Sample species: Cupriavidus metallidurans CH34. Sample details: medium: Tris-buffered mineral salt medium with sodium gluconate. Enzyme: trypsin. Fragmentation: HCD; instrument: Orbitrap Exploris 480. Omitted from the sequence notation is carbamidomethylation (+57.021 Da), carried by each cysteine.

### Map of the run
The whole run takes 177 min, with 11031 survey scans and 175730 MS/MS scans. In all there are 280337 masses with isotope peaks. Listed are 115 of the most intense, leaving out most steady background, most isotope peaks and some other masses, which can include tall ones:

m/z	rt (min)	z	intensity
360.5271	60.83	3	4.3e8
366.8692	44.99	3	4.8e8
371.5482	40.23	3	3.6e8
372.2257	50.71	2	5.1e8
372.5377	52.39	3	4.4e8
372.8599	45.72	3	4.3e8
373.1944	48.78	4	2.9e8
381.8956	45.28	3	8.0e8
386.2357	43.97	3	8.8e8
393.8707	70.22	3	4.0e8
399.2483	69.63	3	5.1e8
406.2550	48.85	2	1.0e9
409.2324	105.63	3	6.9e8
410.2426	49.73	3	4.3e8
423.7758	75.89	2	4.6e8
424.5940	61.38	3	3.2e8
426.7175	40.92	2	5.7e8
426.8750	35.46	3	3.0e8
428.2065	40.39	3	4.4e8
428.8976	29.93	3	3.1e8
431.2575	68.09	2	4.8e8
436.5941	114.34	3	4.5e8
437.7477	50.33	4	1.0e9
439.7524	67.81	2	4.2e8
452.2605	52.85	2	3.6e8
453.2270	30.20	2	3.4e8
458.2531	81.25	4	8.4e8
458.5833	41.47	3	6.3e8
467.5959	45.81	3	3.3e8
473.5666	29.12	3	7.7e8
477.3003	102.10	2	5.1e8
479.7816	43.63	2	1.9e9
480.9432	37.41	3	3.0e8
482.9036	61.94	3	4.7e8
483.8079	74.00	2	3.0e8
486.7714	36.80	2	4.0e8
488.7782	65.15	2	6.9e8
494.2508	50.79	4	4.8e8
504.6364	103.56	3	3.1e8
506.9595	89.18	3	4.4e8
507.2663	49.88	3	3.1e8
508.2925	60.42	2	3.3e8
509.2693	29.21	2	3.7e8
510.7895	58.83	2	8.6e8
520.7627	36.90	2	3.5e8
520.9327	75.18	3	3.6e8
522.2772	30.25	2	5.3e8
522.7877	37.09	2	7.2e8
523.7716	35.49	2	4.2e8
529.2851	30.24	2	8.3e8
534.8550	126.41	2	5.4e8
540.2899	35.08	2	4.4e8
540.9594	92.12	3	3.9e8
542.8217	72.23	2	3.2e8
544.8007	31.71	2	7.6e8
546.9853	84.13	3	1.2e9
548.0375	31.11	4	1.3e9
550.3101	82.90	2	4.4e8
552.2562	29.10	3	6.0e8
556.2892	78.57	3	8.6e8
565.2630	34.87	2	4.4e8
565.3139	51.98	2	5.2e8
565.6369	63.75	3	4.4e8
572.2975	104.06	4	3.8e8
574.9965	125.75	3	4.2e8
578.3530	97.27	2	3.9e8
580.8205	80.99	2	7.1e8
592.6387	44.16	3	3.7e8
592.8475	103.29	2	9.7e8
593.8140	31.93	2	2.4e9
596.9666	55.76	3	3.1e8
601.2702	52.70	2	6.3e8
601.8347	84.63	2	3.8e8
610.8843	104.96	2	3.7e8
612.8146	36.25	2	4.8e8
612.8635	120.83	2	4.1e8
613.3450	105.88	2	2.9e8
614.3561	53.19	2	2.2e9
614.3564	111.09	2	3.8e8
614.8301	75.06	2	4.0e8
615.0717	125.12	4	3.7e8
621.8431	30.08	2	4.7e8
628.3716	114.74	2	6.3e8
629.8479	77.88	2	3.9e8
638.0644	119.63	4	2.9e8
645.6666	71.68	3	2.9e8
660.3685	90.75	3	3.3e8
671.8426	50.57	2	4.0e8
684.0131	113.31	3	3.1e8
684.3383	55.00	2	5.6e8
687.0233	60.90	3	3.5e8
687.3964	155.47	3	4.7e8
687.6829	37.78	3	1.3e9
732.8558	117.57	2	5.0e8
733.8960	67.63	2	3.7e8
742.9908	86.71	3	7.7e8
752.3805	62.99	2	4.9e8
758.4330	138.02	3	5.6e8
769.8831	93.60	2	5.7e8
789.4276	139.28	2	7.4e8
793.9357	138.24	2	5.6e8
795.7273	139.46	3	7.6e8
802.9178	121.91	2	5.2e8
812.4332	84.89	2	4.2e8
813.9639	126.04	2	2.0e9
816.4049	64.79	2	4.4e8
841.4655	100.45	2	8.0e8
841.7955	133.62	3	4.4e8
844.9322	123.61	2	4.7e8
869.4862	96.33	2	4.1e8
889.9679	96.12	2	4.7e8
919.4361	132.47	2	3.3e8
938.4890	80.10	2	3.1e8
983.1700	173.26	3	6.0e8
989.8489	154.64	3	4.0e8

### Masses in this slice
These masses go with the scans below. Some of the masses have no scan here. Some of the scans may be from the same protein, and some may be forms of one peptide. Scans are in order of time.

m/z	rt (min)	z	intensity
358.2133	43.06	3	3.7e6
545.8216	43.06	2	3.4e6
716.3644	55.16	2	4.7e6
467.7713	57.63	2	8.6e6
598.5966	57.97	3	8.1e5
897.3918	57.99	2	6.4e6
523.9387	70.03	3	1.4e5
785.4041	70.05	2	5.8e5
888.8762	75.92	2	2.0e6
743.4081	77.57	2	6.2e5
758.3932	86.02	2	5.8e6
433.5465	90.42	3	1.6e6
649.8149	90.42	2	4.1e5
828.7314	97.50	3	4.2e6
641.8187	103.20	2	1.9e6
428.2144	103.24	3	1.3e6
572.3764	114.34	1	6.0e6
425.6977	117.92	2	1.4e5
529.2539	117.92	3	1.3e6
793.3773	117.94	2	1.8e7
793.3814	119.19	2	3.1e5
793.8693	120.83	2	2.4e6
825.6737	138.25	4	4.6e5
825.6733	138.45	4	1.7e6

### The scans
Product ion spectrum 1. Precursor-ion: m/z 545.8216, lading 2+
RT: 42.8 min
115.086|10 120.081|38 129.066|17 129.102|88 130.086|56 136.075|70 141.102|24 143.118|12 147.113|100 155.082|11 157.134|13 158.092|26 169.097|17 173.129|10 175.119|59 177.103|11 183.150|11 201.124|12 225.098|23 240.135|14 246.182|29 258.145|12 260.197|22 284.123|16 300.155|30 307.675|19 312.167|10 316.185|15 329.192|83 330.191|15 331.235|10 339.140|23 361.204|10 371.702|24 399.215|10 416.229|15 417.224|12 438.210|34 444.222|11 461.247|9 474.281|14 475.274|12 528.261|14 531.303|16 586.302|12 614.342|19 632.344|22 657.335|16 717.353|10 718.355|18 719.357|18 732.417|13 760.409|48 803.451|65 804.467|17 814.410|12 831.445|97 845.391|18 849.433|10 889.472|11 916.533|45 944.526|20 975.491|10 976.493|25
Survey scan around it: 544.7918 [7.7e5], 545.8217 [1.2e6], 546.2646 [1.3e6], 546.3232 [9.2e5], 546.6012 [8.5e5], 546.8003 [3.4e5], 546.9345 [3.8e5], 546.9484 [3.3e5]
Fragment annotation: y(1) (147.113), b(8) (831.445), y(1)-18 (129.102), a(8) (803.451), y(1)-17 (130.086), b(7) (760.409), y(9)-18 (916.533), imm. F (120.081), b(7)-18^2 (371.702), y(2) (260.197), b(6) (632.344), b(9) (944.526), b(6)-18^2 (307.675), b(6)-18 (614.342), b(5) (531.303), b(8)^2 (416.229), b(4) (474.281), a(7) (732.417), b(8)-17 (814.410), y(3) (331.235)
Top candidate: RGFLGTQAIK
P(correct): 99%
Runners-up: nothing close

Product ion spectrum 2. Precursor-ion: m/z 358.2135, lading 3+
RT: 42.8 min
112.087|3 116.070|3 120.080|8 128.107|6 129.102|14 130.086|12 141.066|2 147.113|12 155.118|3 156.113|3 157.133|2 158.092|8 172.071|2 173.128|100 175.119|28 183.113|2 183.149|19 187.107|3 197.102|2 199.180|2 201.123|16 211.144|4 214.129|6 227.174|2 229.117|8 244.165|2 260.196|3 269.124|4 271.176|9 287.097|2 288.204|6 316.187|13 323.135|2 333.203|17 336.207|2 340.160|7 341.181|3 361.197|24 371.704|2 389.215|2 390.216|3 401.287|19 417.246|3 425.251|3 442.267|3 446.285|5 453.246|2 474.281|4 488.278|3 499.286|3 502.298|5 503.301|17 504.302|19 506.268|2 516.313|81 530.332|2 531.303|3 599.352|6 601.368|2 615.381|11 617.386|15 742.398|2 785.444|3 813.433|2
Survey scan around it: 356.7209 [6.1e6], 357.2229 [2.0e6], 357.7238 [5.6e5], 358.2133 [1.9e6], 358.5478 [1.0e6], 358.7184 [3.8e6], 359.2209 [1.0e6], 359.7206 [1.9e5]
Compared with scan 1, this peptide measures about 18.01 Da lighter. The peaks in common include scan 1's b(4), b(5), y(1) and y(2). Moved by the same mass: that scan's b(7) to 742.398, b(8) to 813.433.
Fragment annotation: b(3) (361.197), a(3) (333.203), y(1)-18 (129.102), y(1) (147.113), y(1)-17 (130.086), imm. F (120.080), b(2) (214.129), y(6) (599.352), a(4) (446.285), b(4) (474.281), y(4)-17 (442.267), a(8) (785.444), b(5) (531.303), imm. R-17 (112.087), y(2) (260.196), b(7) (742.398), b(8) (813.433), b(2)-17 (197.102), b(7)^2 (371.704)
Top candidate: RGFLGT[-18.0106]QAIK
P(correct): 90%
Runners-up: nothing close

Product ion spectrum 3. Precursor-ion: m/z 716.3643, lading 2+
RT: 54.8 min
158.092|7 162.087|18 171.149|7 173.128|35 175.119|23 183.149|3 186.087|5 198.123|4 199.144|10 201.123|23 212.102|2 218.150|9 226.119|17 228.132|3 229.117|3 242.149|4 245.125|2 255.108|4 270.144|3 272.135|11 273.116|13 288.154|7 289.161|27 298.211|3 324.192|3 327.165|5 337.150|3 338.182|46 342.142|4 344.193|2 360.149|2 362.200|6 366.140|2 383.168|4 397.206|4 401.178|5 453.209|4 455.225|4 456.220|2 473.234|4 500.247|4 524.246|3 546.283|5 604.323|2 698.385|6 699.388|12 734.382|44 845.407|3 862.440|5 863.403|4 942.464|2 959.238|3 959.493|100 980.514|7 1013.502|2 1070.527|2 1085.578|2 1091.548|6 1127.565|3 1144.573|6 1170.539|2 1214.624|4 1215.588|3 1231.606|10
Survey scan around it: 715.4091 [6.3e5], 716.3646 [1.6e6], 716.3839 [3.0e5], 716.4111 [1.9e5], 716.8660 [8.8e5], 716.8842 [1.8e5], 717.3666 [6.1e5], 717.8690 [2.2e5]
Fragment annotation: y(8) (959.493), y(2) (338.182), y(6) (734.382), a(2) (173.128), b(2) (201.123), y(1) (175.119), internal-QP (226.119), y(11) (1231.606), b(3) (288.154), y(1)-17 (158.092), y(10) (1144.573), b(4)-18 (327.165), y(7) (862.440), internal-GQ (186.087), b(5) (473.234), y(3) (453.209), internal-PLAD (397.206), b(5)-18 (455.225), internal-QP-28 (198.123), y(4) (524.246), y(7)-17 (845.407), b(3)-18 (270.144), y(8)-17 (942.464), y(9)-17 (1070.527)
Top candidate: SLSGQPQPLADYR
P(correct): 99%
Runners-up: nothing close

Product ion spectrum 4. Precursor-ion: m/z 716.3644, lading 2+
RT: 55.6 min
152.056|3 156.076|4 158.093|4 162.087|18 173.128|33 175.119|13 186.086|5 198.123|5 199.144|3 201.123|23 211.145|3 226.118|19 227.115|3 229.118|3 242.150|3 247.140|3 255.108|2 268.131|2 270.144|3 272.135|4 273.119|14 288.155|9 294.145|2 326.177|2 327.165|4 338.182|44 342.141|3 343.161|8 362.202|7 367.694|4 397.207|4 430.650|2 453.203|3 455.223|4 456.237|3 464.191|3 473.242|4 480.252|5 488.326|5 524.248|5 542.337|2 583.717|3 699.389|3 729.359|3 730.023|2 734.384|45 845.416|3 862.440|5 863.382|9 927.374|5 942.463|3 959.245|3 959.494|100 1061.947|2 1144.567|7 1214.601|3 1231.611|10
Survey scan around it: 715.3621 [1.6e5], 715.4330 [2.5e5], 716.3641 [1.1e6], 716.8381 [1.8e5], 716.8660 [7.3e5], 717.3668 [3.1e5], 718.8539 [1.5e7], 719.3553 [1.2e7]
The same precursor as scan 3. The peaks in common include scan 3's y(2), y(3), y(4), y(6), y(7), y(8), y(10) and y(11).
Fragment annotation: y(8) (959.494), y(6) (734.384), y(2) (338.182), a(2) (173.128), b(2) (201.123), internal-QP (226.118), internal-SGQ (273.119), y(1) (175.119), y(11) (1231.611), b(3) (288.155), y(10) (1144.567), y(4) (524.248), internal-GQ (186.086), y(7) (862.440), y(8)^2 (480.252), internal-QP-28 (198.123), b(5)-18 (455.223), y(1)-17 (158.093), internal-PLAD (397.207), b(4)-18 (327.165), y(6)^2 (367.694), y(8)-17 (942.463), internal-PL (211.145), y(3) (453.203), b(3)-18 (270.144), y(7)-17 (845.416), internal-SGQ-18 (255.108)
Top candidate: SLSGQPQPLADYR
P(correct): 99%
Runners-up: nothing close

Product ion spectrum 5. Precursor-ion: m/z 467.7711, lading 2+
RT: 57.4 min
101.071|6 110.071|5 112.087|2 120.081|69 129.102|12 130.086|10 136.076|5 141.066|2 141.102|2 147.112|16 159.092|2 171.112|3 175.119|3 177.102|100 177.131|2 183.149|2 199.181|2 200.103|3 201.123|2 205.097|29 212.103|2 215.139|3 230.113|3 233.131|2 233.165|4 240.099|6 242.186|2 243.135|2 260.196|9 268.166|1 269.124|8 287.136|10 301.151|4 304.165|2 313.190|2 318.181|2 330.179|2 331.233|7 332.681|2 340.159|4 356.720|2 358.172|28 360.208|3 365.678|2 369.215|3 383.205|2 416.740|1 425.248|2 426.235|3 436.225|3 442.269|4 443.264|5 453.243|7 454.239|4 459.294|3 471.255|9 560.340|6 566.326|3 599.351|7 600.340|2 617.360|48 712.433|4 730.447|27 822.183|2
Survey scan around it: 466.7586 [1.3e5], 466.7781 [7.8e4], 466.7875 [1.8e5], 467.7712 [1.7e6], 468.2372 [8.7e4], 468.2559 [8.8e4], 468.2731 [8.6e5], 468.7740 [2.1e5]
Against scan 1, this peptide measures about 156.10 Da lighter. Shared peaks include that scan's y(1), y(2) and y(3). Moved by the same mass: scan 1's b(4) to 318.181 (b(3) here).
Fragment annotation: a(2) (177.102), imm. F (120.081), y(6) (617.360), b(2) (205.097), internal-GTQA (358.172), y(7) (730.447), y(1) (147.112), y(1)-18 (129.102), y(1)-17 (130.086), internal-GTQ (287.136), y(2) (260.196), internal-GTQ-18 (269.124), y(3) (331.233), y(6)-18 (599.351), y(5) (560.340), imm. Q (101.071), internal-TQA (301.151), y(4)-17 (442.269), y(7)-18 (712.433), y(4) (459.294), internal-QA (200.103), internal-TQ (230.113), internal-LG (171.112), y(2)-18 (242.186), y(7)-18^2 (356.720), internal-TQ-18 (212.103), b(3) (318.181)
Top candidate: GFLGTQAIK
P(correct): 99%
Runners-up: nothing close

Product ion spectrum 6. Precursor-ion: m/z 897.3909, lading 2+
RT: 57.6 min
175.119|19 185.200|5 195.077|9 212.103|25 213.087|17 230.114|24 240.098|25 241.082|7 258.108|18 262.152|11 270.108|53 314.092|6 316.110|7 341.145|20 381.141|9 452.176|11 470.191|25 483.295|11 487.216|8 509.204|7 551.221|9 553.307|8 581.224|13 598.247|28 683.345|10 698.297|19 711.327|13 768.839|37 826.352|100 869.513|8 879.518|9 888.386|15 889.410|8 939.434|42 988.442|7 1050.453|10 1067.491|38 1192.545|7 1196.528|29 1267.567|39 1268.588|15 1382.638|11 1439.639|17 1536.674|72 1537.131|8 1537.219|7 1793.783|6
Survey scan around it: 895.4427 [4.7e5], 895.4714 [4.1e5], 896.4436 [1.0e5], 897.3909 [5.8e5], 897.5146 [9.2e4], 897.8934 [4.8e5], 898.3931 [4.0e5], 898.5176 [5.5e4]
Fragment annotation: y(7) (826.352), y(14) (1536.674), internal-PGD (270.108), y(8) (939.434), y(11) (1267.567), y(9) (1067.491), y(14)^2 (768.839), y(10) (1196.528), b(6) (598.247), b(2)-18 (240.098), internal-PGDAE (470.191), a(2) (230.114), internal-PGDA (341.145), y(5) (698.297), y(1) (175.119), b(2) (258.108), precursor-18^2 (888.386), b(6)-17 (581.224), y(2) (262.152), y(4) (551.221), b(2)-17 (241.082), b(5)-18 (509.204), precursor (1793.783)
Top candidate: QEPGDAEQIGAFCESR
P(correct): 99%
Runners-up: nothing close

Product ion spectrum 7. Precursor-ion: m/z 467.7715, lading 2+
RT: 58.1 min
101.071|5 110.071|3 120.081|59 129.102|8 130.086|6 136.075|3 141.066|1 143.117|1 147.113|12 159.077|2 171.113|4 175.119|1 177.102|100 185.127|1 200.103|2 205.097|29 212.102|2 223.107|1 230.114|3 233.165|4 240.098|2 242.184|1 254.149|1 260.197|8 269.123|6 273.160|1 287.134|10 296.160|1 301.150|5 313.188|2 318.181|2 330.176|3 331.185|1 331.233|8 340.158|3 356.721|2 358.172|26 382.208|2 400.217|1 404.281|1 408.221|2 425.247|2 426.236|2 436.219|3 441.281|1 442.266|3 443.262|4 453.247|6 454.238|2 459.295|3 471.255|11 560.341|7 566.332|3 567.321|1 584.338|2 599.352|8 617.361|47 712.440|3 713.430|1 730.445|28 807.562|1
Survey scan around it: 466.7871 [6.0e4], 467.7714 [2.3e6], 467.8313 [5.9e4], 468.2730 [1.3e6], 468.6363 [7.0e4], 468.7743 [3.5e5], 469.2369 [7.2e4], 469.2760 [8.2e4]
The same precursor as scan 5. Shared peaks include that scan's b(3), y(1), y(2), y(3), y(4), y(5), y(6) and y(7).
Fragment annotation: a(2) (177.102), imm. F (120.081), y(6) (617.361), b(2) (205.097), y(7) (730.445), internal-GTQA (358.172), y(1) (147.113), internal-GTQ (287.134), y(6)-18 (599.352), y(1)-18 (129.102), y(3) (331.233), y(2) (260.197), y(5) (560.341), y(1)-17 (130.086), internal-GTQ-18 (269.123), imm. Q (101.071), internal-TQA (301.150), internal-LG (171.113), y(4) (459.295), y(7)-18 (712.440), y(4)-17 (442.266), internal-TQ (230.114), internal-QAI (313.188), internal-QA (200.103), internal-TQ-18 (212.102), y(7)-18^2 (356.721), b(3) (318.181), internal-GT (159.077), internal-GT-18 (141.066), internal-LG-28 (143.117), y(4)-18 (441.281), internal-AI (185.127), internal-LGTQ (400.217), y(2)-18 (242.184)
Top candidate: GFLGTQAIK
P(correct): 99%
Runners-up: nothing close

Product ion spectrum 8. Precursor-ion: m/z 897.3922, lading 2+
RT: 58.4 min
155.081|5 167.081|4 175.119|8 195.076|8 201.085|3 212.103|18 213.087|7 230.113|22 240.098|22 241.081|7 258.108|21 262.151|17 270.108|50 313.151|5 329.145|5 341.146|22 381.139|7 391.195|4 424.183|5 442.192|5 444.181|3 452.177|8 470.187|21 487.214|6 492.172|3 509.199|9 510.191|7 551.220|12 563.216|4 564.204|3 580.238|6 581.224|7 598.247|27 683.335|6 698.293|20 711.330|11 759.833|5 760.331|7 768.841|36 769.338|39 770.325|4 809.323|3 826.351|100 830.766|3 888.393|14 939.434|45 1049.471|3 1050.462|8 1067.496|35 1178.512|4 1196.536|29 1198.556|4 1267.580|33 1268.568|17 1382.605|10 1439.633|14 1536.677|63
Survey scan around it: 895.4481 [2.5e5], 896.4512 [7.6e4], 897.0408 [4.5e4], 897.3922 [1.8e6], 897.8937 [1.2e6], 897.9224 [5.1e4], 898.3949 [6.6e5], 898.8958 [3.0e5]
Same precursor as scan 6. Recurring here: that scan's y(5), y(7), y(8), y(9), y(10), y(11), y(14) and y(14)^2.
Fragment annotation: y(7) (826.351), y(14) (1536.677), internal-PGD (270.108), y(8) (939.434), y(14)^2 iso1 (769.338), y(14)^2 (768.841), y(9) (1067.496), y(11) (1267.580), y(10) (1196.536), b(6) (598.247), b(2)-18 (240.098), internal-PGDA (341.146), a(2) (230.113), internal-PGDAE (470.187), b(2) (258.108), y(5) (698.293), y(2) (262.151), precursor-18^2 (888.393), y(13) (1439.633), y(4) (551.220), y(12) (1382.605), b(5)-18 (509.199), y(9)-17 (1050.462), y(1) (175.119), b(6)-17 (581.224), y(14)-17^2 (760.331), b(2)-17 (241.081), b(6)-18 (580.238), internal-AEQ (329.145), y(14)-18^2 (759.833), internal-PG (155.081), y(3) (391.195), y(7)-17 (809.323)
Top candidate: QEPGDAEQIGAFCESR
P(correct): 99%
Runners-up: nothing close

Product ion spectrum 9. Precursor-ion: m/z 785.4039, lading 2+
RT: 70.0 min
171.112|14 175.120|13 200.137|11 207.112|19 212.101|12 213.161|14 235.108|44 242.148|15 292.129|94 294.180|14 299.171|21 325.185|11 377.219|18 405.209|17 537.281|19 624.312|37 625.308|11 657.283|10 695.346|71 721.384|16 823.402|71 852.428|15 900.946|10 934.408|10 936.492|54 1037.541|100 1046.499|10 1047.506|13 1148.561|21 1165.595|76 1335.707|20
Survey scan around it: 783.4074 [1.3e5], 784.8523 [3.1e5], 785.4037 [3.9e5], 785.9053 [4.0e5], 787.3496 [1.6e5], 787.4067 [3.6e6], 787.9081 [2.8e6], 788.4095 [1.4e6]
Fragment annotation: y(9) (1037.541), b(3) (292.129), y(10) (1165.595), y(7) (823.402), y(6) (695.346), y(8) (936.492), b(2) (235.108), y(5) (624.312), y(10)-17 (1148.561), internal-GLQ (299.171), y(12) (1335.707), a(2) (207.112), y(4) (537.281), a(4) (377.219), b(4) (405.209), internal-LQ (242.148), internal-GL (171.112), y(1) (175.120)
Top candidate: YAGLQTLQASYQAR
P(correct): 99%
Runners-up: nothing close

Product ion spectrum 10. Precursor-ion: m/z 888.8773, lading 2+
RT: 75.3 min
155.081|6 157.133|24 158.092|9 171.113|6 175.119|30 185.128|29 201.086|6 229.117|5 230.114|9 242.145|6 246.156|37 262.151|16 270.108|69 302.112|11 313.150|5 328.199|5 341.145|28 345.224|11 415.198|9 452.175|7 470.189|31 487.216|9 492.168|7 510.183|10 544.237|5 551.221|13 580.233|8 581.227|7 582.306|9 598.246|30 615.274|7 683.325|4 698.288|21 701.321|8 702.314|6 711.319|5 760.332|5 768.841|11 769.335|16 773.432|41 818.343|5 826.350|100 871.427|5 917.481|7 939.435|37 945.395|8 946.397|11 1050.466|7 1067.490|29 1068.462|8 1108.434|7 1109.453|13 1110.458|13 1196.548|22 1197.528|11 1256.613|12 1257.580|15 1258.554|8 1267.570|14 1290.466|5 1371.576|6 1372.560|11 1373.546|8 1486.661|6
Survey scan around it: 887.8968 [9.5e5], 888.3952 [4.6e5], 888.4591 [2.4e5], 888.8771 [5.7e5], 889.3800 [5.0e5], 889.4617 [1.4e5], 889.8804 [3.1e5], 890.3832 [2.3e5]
Relative to scan 6, this peptide measures about 17.03 Da lighter. The peaks in common include scan 6's y(4), y(5), y(7), y(8), y(9), y(10), y(11) and y(14)^2. Shifted by that mass: that scan's b(6) to 581.227.
Fragment annotation: y(7) (826.350), internal-PGD (270.108), y(8) (939.435), internal-PGDAE (470.189), y(1) (175.119), internal-PGDAEQ (598.246), y(9) (1067.490), internal-PGDA (341.145), y(10) (1196.548), y(5) (698.288), y(2) (262.151), y(6) (769.335), y(11) (1267.570), y(4) (551.221), y(14)^2 (768.841), b(5) (510.183), y(1)-17 (158.092), b(6) (581.227), b(5)-18 (492.168), y(9)-17 (1050.466), y(14)-17^2 (760.332), y(13)-18^2 (711.319)
Top candidate: [-17.0265]-QEPGDAEQIGAFCESR
P(correct): 99%
Runners-up: nothing close

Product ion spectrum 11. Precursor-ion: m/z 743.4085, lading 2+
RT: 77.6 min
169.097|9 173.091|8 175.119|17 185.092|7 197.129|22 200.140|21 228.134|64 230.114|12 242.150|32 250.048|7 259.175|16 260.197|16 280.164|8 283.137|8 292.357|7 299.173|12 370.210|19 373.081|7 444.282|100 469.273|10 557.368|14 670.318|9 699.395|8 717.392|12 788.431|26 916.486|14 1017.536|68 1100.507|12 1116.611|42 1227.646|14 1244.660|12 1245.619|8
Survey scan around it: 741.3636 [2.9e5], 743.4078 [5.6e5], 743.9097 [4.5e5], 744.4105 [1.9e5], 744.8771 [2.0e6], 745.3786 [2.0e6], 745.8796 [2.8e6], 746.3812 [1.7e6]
Fragment annotation: y(4) (444.282), y(9) (1017.536), internal-VQ (228.134), y(10) (1116.611), b(3) (242.150), y(7) (788.431), internal-VQ-28 (200.140), b(4) (370.210), y(2) (260.197), y(5) (557.368), y(8) (916.486), y(11)-17 (1227.646), y(11) (1244.660), internal-AVQ (299.173), internal-TQ (230.114), y(6) (717.392), b(5) (469.273), y(6)-18 (699.395), internal-PS (185.092)
Top candidate: AAVQVTQACLPSLK
P(correct): 99%
Runners-up: nothing close

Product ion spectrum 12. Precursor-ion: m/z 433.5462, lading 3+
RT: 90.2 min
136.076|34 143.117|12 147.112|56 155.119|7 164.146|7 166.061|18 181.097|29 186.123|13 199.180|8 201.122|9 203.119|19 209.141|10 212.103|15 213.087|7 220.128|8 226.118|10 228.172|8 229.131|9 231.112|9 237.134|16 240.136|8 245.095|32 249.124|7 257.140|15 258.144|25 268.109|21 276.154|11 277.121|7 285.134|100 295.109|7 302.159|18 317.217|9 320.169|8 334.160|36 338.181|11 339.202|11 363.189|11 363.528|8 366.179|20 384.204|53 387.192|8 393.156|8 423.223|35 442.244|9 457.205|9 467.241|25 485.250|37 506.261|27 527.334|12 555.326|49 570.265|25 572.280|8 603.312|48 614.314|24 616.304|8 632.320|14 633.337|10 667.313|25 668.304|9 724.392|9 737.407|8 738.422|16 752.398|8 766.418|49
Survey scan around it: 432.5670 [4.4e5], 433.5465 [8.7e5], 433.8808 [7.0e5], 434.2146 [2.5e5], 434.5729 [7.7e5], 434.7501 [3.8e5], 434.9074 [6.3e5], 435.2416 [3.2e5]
Fragment annotation: b(2) (285.134), y(1) (147.112), b(3) (384.204), y(5)-64 (603.312), b(4) (485.250), y(5)^2 (334.160), y(3) (423.223), internal-PM[+15.9949] (245.095), y(4)-64 (506.261), y(4) (570.265), y(5) (667.313), b(4)-18 (467.241), y(2)-18 (258.144), b(5)-18 (614.314), y(5)-64^2 (302.159), internal-HV (237.134), a(2) (257.140), b(5) (632.320), y(2) (276.154), internal-HVT (338.181), internal-HV-28 (209.141), internal-TF-18 (231.112), internal-VT (201.122), internal-HVT-18 (320.169), internal-TF (249.124), internal-M[+15.9949]F (295.109), y(4)-17^2 (277.121)
Top candidate: FHVTFPM[+15.9949]FEK
P(correct): 99%
Runners-up: nothing close

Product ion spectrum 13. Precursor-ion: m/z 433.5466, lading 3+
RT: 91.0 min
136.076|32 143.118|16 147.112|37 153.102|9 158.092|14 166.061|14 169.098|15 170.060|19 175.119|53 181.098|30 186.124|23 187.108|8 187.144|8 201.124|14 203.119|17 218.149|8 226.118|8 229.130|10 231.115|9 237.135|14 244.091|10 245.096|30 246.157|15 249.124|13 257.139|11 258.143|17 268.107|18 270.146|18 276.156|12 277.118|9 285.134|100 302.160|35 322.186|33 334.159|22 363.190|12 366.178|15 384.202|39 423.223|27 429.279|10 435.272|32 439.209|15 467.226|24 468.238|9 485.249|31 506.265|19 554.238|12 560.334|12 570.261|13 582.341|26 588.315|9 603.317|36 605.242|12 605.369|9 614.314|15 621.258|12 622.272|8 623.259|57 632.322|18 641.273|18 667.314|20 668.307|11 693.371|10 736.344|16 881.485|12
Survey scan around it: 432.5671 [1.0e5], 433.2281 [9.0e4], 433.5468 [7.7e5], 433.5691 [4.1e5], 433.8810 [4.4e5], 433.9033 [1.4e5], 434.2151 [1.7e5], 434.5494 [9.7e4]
The same precursor as scan 12. Shared peaks include scan 12's b(4), b(5), y(1), y(2), y(3), y(4), y(5) and y(5)^2.
Fragment annotation: b(2) (285.134), b(3) (384.202), y(1) (147.112), y(5)-64^2 (302.160), b(4) (485.249), y(3) (423.223), y(5)^2 (334.159), y(5) (667.314), b(5) (632.322), y(2)-18 (258.143), b(5)-18 (614.314), y(4) (570.261), y(2) (276.156), a(2) (257.139), y(4)-17^2 (277.118)
Top candidate: FHVTFPM[+15.9949]FEK
P(correct): 99%
Runners-up: nothing close

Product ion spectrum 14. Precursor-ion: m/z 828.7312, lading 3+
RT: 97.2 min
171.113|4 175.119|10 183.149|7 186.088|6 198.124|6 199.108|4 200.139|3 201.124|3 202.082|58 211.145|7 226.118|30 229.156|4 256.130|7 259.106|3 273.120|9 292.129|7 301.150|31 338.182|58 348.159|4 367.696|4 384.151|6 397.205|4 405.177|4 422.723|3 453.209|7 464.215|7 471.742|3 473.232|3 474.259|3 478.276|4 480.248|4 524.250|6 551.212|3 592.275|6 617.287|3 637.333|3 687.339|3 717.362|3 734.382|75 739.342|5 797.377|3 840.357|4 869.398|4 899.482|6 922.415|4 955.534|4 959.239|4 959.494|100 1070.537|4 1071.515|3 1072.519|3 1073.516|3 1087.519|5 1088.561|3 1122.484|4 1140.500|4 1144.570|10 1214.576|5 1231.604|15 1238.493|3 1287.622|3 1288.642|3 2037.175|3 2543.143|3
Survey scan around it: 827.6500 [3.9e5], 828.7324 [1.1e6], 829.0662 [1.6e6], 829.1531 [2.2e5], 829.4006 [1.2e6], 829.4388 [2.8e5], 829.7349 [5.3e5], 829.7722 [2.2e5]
Relative to scan 4, this peptide measures about 1052.46 Da heavier. Recurring here: that scan's y(3), y(4), y(6), y(6)^2, y(8), y(8)^2, y(10) and y(11).
Fragment annotation: y(8) (959.494), y(6) (734.382), b(2) (202.082), y(2) (338.182), b(3) (301.150), internal-QP (226.118), y(11) (1231.604), y(10) (1144.570), y(1) (175.119), internal-ANS (273.120), b(4) (464.215), internal-YQ (292.129), y(3) (453.209), internal-PL (211.145), internal-PL-28 (183.149), internal-AN (186.088), y(4) (524.250), internal-QP-28 (198.124), b(5) (592.275), b(6) (739.342), y(11)-17 (1214.576), y(8)^2 (480.248), y(6)^2 (367.696), b(10)-18 (1122.484), b(10) (1140.500), internal-QFE (405.177), y(9)-17 (1070.537), internal-SL (201.124), y(6)-17 (717.362), y(8)-17^2 (471.742), y(5) (637.333), y(7)-18^2 (422.723)
Top candidate: SNVYQFEANSLSGQPQPLADYR
P(correct): 99%
Runners-up: nothing close

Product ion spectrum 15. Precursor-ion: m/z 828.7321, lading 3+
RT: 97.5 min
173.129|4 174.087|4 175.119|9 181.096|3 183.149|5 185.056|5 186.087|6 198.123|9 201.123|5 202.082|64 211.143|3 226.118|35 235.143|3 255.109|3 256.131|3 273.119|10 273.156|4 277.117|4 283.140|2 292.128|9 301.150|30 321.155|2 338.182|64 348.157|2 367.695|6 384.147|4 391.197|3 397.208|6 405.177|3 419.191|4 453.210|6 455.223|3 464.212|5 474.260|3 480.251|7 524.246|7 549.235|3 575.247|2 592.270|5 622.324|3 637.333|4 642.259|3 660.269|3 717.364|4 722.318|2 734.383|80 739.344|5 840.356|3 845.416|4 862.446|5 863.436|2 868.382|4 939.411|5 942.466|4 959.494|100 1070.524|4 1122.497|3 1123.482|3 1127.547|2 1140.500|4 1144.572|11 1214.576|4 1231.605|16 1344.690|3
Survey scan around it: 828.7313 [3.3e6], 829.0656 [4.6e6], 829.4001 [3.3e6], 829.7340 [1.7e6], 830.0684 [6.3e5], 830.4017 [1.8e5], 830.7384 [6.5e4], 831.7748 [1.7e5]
Same precursor as scan 14 and at about the same time. Shared peaks include scan 14's y(4), y(5), y(6), y(6)^2, y(8), y(8)^2, y(10) and y(11).
Fragment annotation: y(8) (959.494), y(6) (734.383), b(2) (202.082), y(2) (338.182), internal-QP (226.118), b(3) (301.150), y(11) (1231.605), y(10) (1144.572), internal-ANS (273.119), internal-QP-28 (198.123), internal-YQ (292.128), y(1) (175.119), y(8)^2 (480.251), y(4) (524.246), y(6)^2 (367.695), y(3) (453.210), internal-AN (186.087), internal-PLAD (397.208), internal-PL-28 (183.149), b(6) (739.344), internal-SL (201.123), y(7) (862.446), b(4) (464.212), b(5) (592.270), b(2)-17 (185.056), b(8) (939.411), b(10) (1140.500), y(11)-17 (1214.576), b(7) (868.382), a(2) (174.087), y(7)-17 (845.416), y(5) (637.333), y(8)-17 (942.466), internal-FE (277.117), y(9)-17 (1070.524), internal-SL-28 (173.129), a(3) (273.156), internal-PL (211.143), internal-ANS-18 (255.109), internal-VYQ (391.197), internal-QFE (405.177), y(12) (1344.690), b(6)-17 (722.318), y(2)-17 (321.155), b(5)-17 (575.247), y(10)-17 (1127.547), b(3)-18 (283.140), internal-FEA (348.157)
Top candidate: SNVYQFEANSLSGQPQPLADYR
P(correct): 99%
Runners-up: nothing close

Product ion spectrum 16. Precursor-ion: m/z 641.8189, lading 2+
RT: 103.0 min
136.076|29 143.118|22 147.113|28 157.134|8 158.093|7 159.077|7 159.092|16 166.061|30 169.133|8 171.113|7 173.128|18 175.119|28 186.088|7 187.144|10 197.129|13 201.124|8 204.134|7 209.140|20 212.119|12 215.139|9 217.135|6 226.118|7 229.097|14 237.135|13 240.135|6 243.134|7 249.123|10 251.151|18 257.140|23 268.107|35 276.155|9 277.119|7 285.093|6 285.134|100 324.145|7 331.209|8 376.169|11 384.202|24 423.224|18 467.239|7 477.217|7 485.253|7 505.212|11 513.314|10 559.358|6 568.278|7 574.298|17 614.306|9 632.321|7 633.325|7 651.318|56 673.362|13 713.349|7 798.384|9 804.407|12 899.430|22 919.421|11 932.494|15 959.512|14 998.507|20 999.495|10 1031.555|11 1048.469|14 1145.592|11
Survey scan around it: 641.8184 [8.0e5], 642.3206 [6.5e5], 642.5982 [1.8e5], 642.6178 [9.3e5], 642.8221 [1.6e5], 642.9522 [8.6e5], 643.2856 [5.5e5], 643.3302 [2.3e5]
Against scan 12, this peptide measures about 15.99 Da lighter. Recurring here: scan 12's b(2), b(3), b(4), b(5), y(1), y(2) and y(3). Moved by the same mass: that scan's y(5) to 651.318.
Fragment annotation: b(2) (285.134), y(5) (651.318), y(1) (147.113), b(3) (384.202), a(2) (257.140), y(7) (899.430), y(8) (998.507), y(3) (423.224), internal-FPM (376.169), internal-PMFE (505.212), b(5)-18 (614.306), y(2) (276.155), y(6) (798.384), b(4)-18 (467.239), b(4) (485.253), b(5) (632.321), y(9)^2 (568.278), internal-TFPM (477.217)
Top candidate: FHVTFPMFEK
P(correct): 99%
Runners-up: nothing close

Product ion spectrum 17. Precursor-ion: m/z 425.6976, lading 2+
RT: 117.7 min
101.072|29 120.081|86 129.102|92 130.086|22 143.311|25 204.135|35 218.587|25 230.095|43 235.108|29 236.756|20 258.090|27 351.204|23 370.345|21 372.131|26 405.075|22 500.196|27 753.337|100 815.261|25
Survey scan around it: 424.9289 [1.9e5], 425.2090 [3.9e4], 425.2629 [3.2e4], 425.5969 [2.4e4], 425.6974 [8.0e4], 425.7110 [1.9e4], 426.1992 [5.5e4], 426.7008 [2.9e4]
Fragment annotation: y(6) (753.337), y(1)-18 (129.102), imm. F (120.081), a(2) (230.095), y(2) (204.135), imm. Q (101.072), b(4) (500.196), b(2) (258.090), b(3) (372.131), y(3) (351.204), y(1)-17 (130.086)
Top candidate: PCNQFGK
P(correct): 98%
Runners-up: nothing close

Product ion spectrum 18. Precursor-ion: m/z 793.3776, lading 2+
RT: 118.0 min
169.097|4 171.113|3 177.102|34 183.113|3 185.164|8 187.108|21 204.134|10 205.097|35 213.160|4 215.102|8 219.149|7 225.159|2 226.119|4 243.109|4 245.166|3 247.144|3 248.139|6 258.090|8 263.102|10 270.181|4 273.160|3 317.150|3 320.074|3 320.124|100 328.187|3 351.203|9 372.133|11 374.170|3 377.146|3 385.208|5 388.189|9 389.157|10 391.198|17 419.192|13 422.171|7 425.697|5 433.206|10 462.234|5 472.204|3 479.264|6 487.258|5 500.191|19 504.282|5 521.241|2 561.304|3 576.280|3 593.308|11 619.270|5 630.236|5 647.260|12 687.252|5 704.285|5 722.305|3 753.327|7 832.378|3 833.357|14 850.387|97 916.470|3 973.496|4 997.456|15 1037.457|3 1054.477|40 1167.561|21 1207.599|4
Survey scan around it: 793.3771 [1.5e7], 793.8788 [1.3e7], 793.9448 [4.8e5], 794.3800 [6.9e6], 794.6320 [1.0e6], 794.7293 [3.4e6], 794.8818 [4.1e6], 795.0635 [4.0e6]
Against scan 17, the neutral mass is about 735.36 Da heavier. The two peak together, so the shorter may have broken off the longer in the ion source. Recurring here: scan 17's y(2), y(3) and y(6).
Fragment annotation: b(3) (320.124), y(7) (850.387), y(9) (1054.477), b(2) (205.097), a(2) (177.102), y(2)-17 (187.108), y(10) (1167.561), internal-PCNQ (500.191), a(4) (391.198), y(8) (997.456), y(7)-17 (833.357), b(4) (419.192), internal-PCNQF (647.260), y(5) (593.308), internal-PCN (372.133), y(2) (204.134), internal-FD (263.102), y(3) (351.203), internal-PC (258.090), internal-DV (215.102), internal-VL-28 (185.164), y(6) (753.327), y(4) (479.264), internal-PCNQFG (704.285), y(4)-17 (462.234), internal-DVLG (385.208), y(7)^2 (425.697), internal-VLG (270.181), internal-NQ (243.109), internal-VL (213.160), y(5)-17 (576.280), y(9)-17 (1037.457), internal-LG (171.113), internal-DVL (328.187)
Top candidate: GFDVLGFPCNQFGK
P(correct): 99%
Runners-up: nothing close

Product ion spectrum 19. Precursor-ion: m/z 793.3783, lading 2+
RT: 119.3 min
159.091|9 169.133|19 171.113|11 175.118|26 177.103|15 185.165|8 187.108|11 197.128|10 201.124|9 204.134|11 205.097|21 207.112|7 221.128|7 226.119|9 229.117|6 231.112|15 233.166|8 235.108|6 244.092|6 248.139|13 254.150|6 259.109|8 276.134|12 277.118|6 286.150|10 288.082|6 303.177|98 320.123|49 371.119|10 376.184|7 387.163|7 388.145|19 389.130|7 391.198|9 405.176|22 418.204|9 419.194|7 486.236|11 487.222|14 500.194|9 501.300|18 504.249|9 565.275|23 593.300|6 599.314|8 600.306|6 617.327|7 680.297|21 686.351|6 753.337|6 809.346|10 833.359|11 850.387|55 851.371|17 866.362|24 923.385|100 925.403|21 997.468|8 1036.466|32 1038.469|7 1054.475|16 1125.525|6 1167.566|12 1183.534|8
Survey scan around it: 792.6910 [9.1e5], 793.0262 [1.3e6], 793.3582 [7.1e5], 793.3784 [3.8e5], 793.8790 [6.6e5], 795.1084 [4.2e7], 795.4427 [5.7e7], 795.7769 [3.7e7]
The same precursor as scan 18. Recurring here: that scan's b(4), y(2), y(5), y(6), y(7), y(8), y(9) and y(10).
Fragment annotation: y(7) (850.387), b(3) (320.123), b(2) (205.097), y(9) (1054.475), a(2) (177.103), y(10) (1167.566), y(7)-17 (833.359), y(2) (204.134), y(2)-17 (187.108), a(4) (391.198), internal-PCNQ (500.194), y(8) (997.468), b(4) (419.194), y(5) (593.300), y(6) (753.337)
Top candidate: GFDVLGFPCNQFGK
P(correct): 99%
Runners-up: nothing close

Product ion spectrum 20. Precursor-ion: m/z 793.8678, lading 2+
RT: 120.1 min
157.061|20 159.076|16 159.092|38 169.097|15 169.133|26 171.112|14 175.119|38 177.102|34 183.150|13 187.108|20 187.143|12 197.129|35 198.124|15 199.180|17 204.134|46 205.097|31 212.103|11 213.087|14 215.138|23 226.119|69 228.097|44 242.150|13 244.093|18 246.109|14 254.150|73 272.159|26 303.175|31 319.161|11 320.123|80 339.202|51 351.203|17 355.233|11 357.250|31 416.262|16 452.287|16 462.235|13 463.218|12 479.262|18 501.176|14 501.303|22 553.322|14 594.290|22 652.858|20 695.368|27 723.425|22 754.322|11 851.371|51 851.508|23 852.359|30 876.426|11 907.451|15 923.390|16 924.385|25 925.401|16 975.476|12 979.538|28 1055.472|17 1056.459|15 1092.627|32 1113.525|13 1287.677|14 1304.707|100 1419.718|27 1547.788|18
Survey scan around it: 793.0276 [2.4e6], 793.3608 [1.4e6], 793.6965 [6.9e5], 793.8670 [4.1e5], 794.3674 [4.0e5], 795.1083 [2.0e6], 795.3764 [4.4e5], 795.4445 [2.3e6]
Compared with scan 19, this peptide measures about 0.98 Da heavier. Shared peaks include that scan's b(2), b(3) and y(2). Moved by the same mass: that scan's y(5) to 594.290, y(6) to 754.322, y(7) to 851.371, y(9) to 1055.472.
Fragment annotation: b(3) (320.123), y(7) (851.371), y(2) (204.134), a(2) (177.102), b(2) (205.097), y(5) (594.290), y(2)-17 (187.108), y(4) (479.262), y(9) (1055.472), y(3) (351.203), internal-PCN[+0.9840]Q (501.176), y(4)-17 (462.235), y(6) (754.322)
Top candidate: GFDVLGFPCN[+0.9840]QFGK
P(correct): 98%
Runners-up: nothing close

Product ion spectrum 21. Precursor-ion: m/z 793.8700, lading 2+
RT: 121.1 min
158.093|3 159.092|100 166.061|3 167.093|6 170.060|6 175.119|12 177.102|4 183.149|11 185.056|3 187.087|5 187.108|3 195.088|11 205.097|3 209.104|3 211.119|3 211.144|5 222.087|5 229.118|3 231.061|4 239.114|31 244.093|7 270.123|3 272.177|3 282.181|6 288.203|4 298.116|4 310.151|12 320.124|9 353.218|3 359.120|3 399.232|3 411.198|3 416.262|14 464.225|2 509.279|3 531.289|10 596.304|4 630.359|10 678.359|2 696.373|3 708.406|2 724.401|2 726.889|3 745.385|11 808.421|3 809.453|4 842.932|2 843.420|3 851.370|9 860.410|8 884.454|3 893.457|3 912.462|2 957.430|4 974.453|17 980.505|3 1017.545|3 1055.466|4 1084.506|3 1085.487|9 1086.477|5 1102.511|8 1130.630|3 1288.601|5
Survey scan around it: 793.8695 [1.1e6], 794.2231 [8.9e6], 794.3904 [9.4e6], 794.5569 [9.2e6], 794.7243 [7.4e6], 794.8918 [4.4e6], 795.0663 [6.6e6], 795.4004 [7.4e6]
Fragment annotation: -
Top candidate: no confident match

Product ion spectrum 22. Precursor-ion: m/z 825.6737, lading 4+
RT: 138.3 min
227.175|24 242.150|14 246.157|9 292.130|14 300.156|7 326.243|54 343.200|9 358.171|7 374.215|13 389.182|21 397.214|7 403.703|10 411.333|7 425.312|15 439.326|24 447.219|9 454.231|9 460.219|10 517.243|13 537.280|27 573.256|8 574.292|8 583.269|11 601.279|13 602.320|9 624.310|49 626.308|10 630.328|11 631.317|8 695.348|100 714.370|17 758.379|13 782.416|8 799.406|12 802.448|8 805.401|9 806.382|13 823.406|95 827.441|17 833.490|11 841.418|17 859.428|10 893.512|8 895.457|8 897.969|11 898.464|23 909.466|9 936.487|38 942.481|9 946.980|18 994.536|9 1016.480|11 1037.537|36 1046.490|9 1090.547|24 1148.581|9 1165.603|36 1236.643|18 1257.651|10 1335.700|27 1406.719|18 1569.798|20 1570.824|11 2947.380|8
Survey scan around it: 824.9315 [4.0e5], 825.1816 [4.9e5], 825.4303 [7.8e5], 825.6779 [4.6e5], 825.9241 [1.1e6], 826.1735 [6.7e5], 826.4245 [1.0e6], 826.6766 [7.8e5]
Compared with scan 9, the neutral mass is about 1729.87 Da heavier. The peaks in common include that scan's y(4), y(5), y(6), y(7), y(8), y(9), y(10) and y(12).
Fragment annotation: y(6) (695.348), y(7) (823.406), b(3) (326.243), y(5) (624.310), y(8) (936.487), y(9) (1037.537), y(10) (1165.603), y(4) (537.280), y(12) (1335.700), internal-LL (227.175), b(4) (439.326), y(16)^2 iso1 (898.464), internal-PQY (389.182), y(14) (1569.798), y(13) (1406.719), internal-QY (292.130), internal-LQ (242.150), y(7)-17 (806.382), internal-PQYAG (517.243), y(3) (374.215), internal-PQYAGL (630.328), y(16)^2 (897.969), internal-PQYA (460.219), b(12) (1257.651), internal-LQT (343.200), y(10)-17 (1148.581), y(7)-18 (805.401), y(2) (246.157), y(10)-18^2 (574.292), a(4) (411.333)
Top candidate: VLLIVNTASECGFTPQYAGLQTLQASYQAR
P(correct): 99%
Runners-up: nothing close

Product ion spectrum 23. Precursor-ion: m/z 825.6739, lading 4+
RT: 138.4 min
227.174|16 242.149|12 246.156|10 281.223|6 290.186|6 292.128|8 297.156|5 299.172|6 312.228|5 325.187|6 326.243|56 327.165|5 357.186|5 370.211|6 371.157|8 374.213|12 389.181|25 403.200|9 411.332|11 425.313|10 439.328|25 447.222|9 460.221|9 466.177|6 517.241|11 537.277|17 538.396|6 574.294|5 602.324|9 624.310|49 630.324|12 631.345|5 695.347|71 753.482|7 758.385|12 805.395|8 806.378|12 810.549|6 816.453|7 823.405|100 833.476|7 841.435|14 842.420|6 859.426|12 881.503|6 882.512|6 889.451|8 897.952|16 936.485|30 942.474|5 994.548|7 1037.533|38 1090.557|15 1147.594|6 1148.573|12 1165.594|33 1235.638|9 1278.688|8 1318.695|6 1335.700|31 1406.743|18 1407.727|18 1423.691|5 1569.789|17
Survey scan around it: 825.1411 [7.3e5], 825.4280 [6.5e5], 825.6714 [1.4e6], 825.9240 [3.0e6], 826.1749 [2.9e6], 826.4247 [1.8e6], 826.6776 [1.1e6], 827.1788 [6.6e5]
The same precursor as scan 22 and at about the same time. Shared peaks include scan 22's y(7), y(8), y(9), y(10), y(12), y(13), y(14) and y(16)^2.
Fragment annotation: y(7) (823.405), y(6) (695.347), b(3) (326.243), y(5) (624.310), y(9) (1037.533), y(10) (1165.594), y(12) (1335.700), y(8) (936.485), internal-PQY (389.181), b(4) (439.328), y(13) (1406.743), y(14) (1569.789), y(4) (537.277), y(16)^2 (897.952), internal-LL (227.174), y(3) (374.213), internal-LQ (242.149), y(7)-17 (806.378), internal-PQYAGL (630.324), y(10)-17 (1148.573), internal-PQYAG (517.241), a(4) (411.332), y(2) (246.156), y(7)-18^2 (403.200), internal-PQYA (460.221), internal-QY (292.128), y(16)-17^2 (889.451), y(11) (1278.688), y(7)-18 (805.395), b(7) (753.482), y(10)-18 (1147.594), internal-CGFT (466.177), internal-GLQ (299.172), internal-AGLQ (370.211), b(5) (538.396), internal-TPQ (327.165), y(10)-18^2 (574.294), y(3)-17 (357.186)
Top candidate: VLLIVNTASECGFTPQYAGLQTLQASYQAR
P(correct): 99%
Runners-up: nothing close

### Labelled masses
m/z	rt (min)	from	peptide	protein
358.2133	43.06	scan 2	RGFLGT[-18.0106]QAIK	gpo
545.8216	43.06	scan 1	RGFLGTQAIK	gpo
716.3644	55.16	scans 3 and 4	SLSGQPQPLADYR	gpo
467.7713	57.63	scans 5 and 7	GFLGTQAIK	gpo
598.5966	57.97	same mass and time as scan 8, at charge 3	QEPGDAEQIGAFCESR	gpo
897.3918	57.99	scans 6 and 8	QEPGDAEQIGAFCESR	gpo
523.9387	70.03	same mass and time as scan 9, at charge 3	YAGLQTLQASYQAR	gpo
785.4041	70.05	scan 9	YAGLQTLQASYQAR	gpo
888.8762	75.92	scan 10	[-17.0265]-QEPGDAEQIGAFCESR	gpo
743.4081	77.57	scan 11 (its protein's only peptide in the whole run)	AAVQVTQACLPSLK	Short-chain dehydrogenase/reductase SDR (Q1LM23) (rests on one peptide)
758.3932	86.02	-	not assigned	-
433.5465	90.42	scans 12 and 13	FHVTFPM[+15.9949]FEK	gpo
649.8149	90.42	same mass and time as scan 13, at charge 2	FHVTFPM[+15.9949]FEK	gpo
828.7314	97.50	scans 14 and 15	SNVYQFEANSLSGQPQPLADYR	gpo
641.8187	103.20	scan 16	FHVTFPMFEK	gpo
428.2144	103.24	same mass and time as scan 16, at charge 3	FHVTFPMFEK	gpo
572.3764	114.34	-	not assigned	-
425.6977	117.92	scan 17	PCNQFGK	gpo
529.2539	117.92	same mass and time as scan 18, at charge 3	GFDVLGFPCNQFGK	gpo
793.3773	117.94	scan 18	GFDVLGFPCNQFGK	gpo
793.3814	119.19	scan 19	GFDVLGFPCNQFGK	gpo
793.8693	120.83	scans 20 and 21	GFDVLGFPCN[+0.9840]QFGK	gpo
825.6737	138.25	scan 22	VLLIVNTASECGFTPQYAGLQTLQASYQAR	gpo
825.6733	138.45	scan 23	VLLIVNTASECGFTPQYAGLQTLQASYQAR	gpo

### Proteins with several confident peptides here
- Scans 1, 2, 3, 4, 5, 6, 7, 8, 9, 10, 12, 13, 14, 15, 16, 17, 18, 19, 20, 22 and 23: 10 peptides of Glutathione peroxidase (gpo, Q1LJ69). These scans cover residues 2-23, 26-95 and 115-124 of its 164 residues.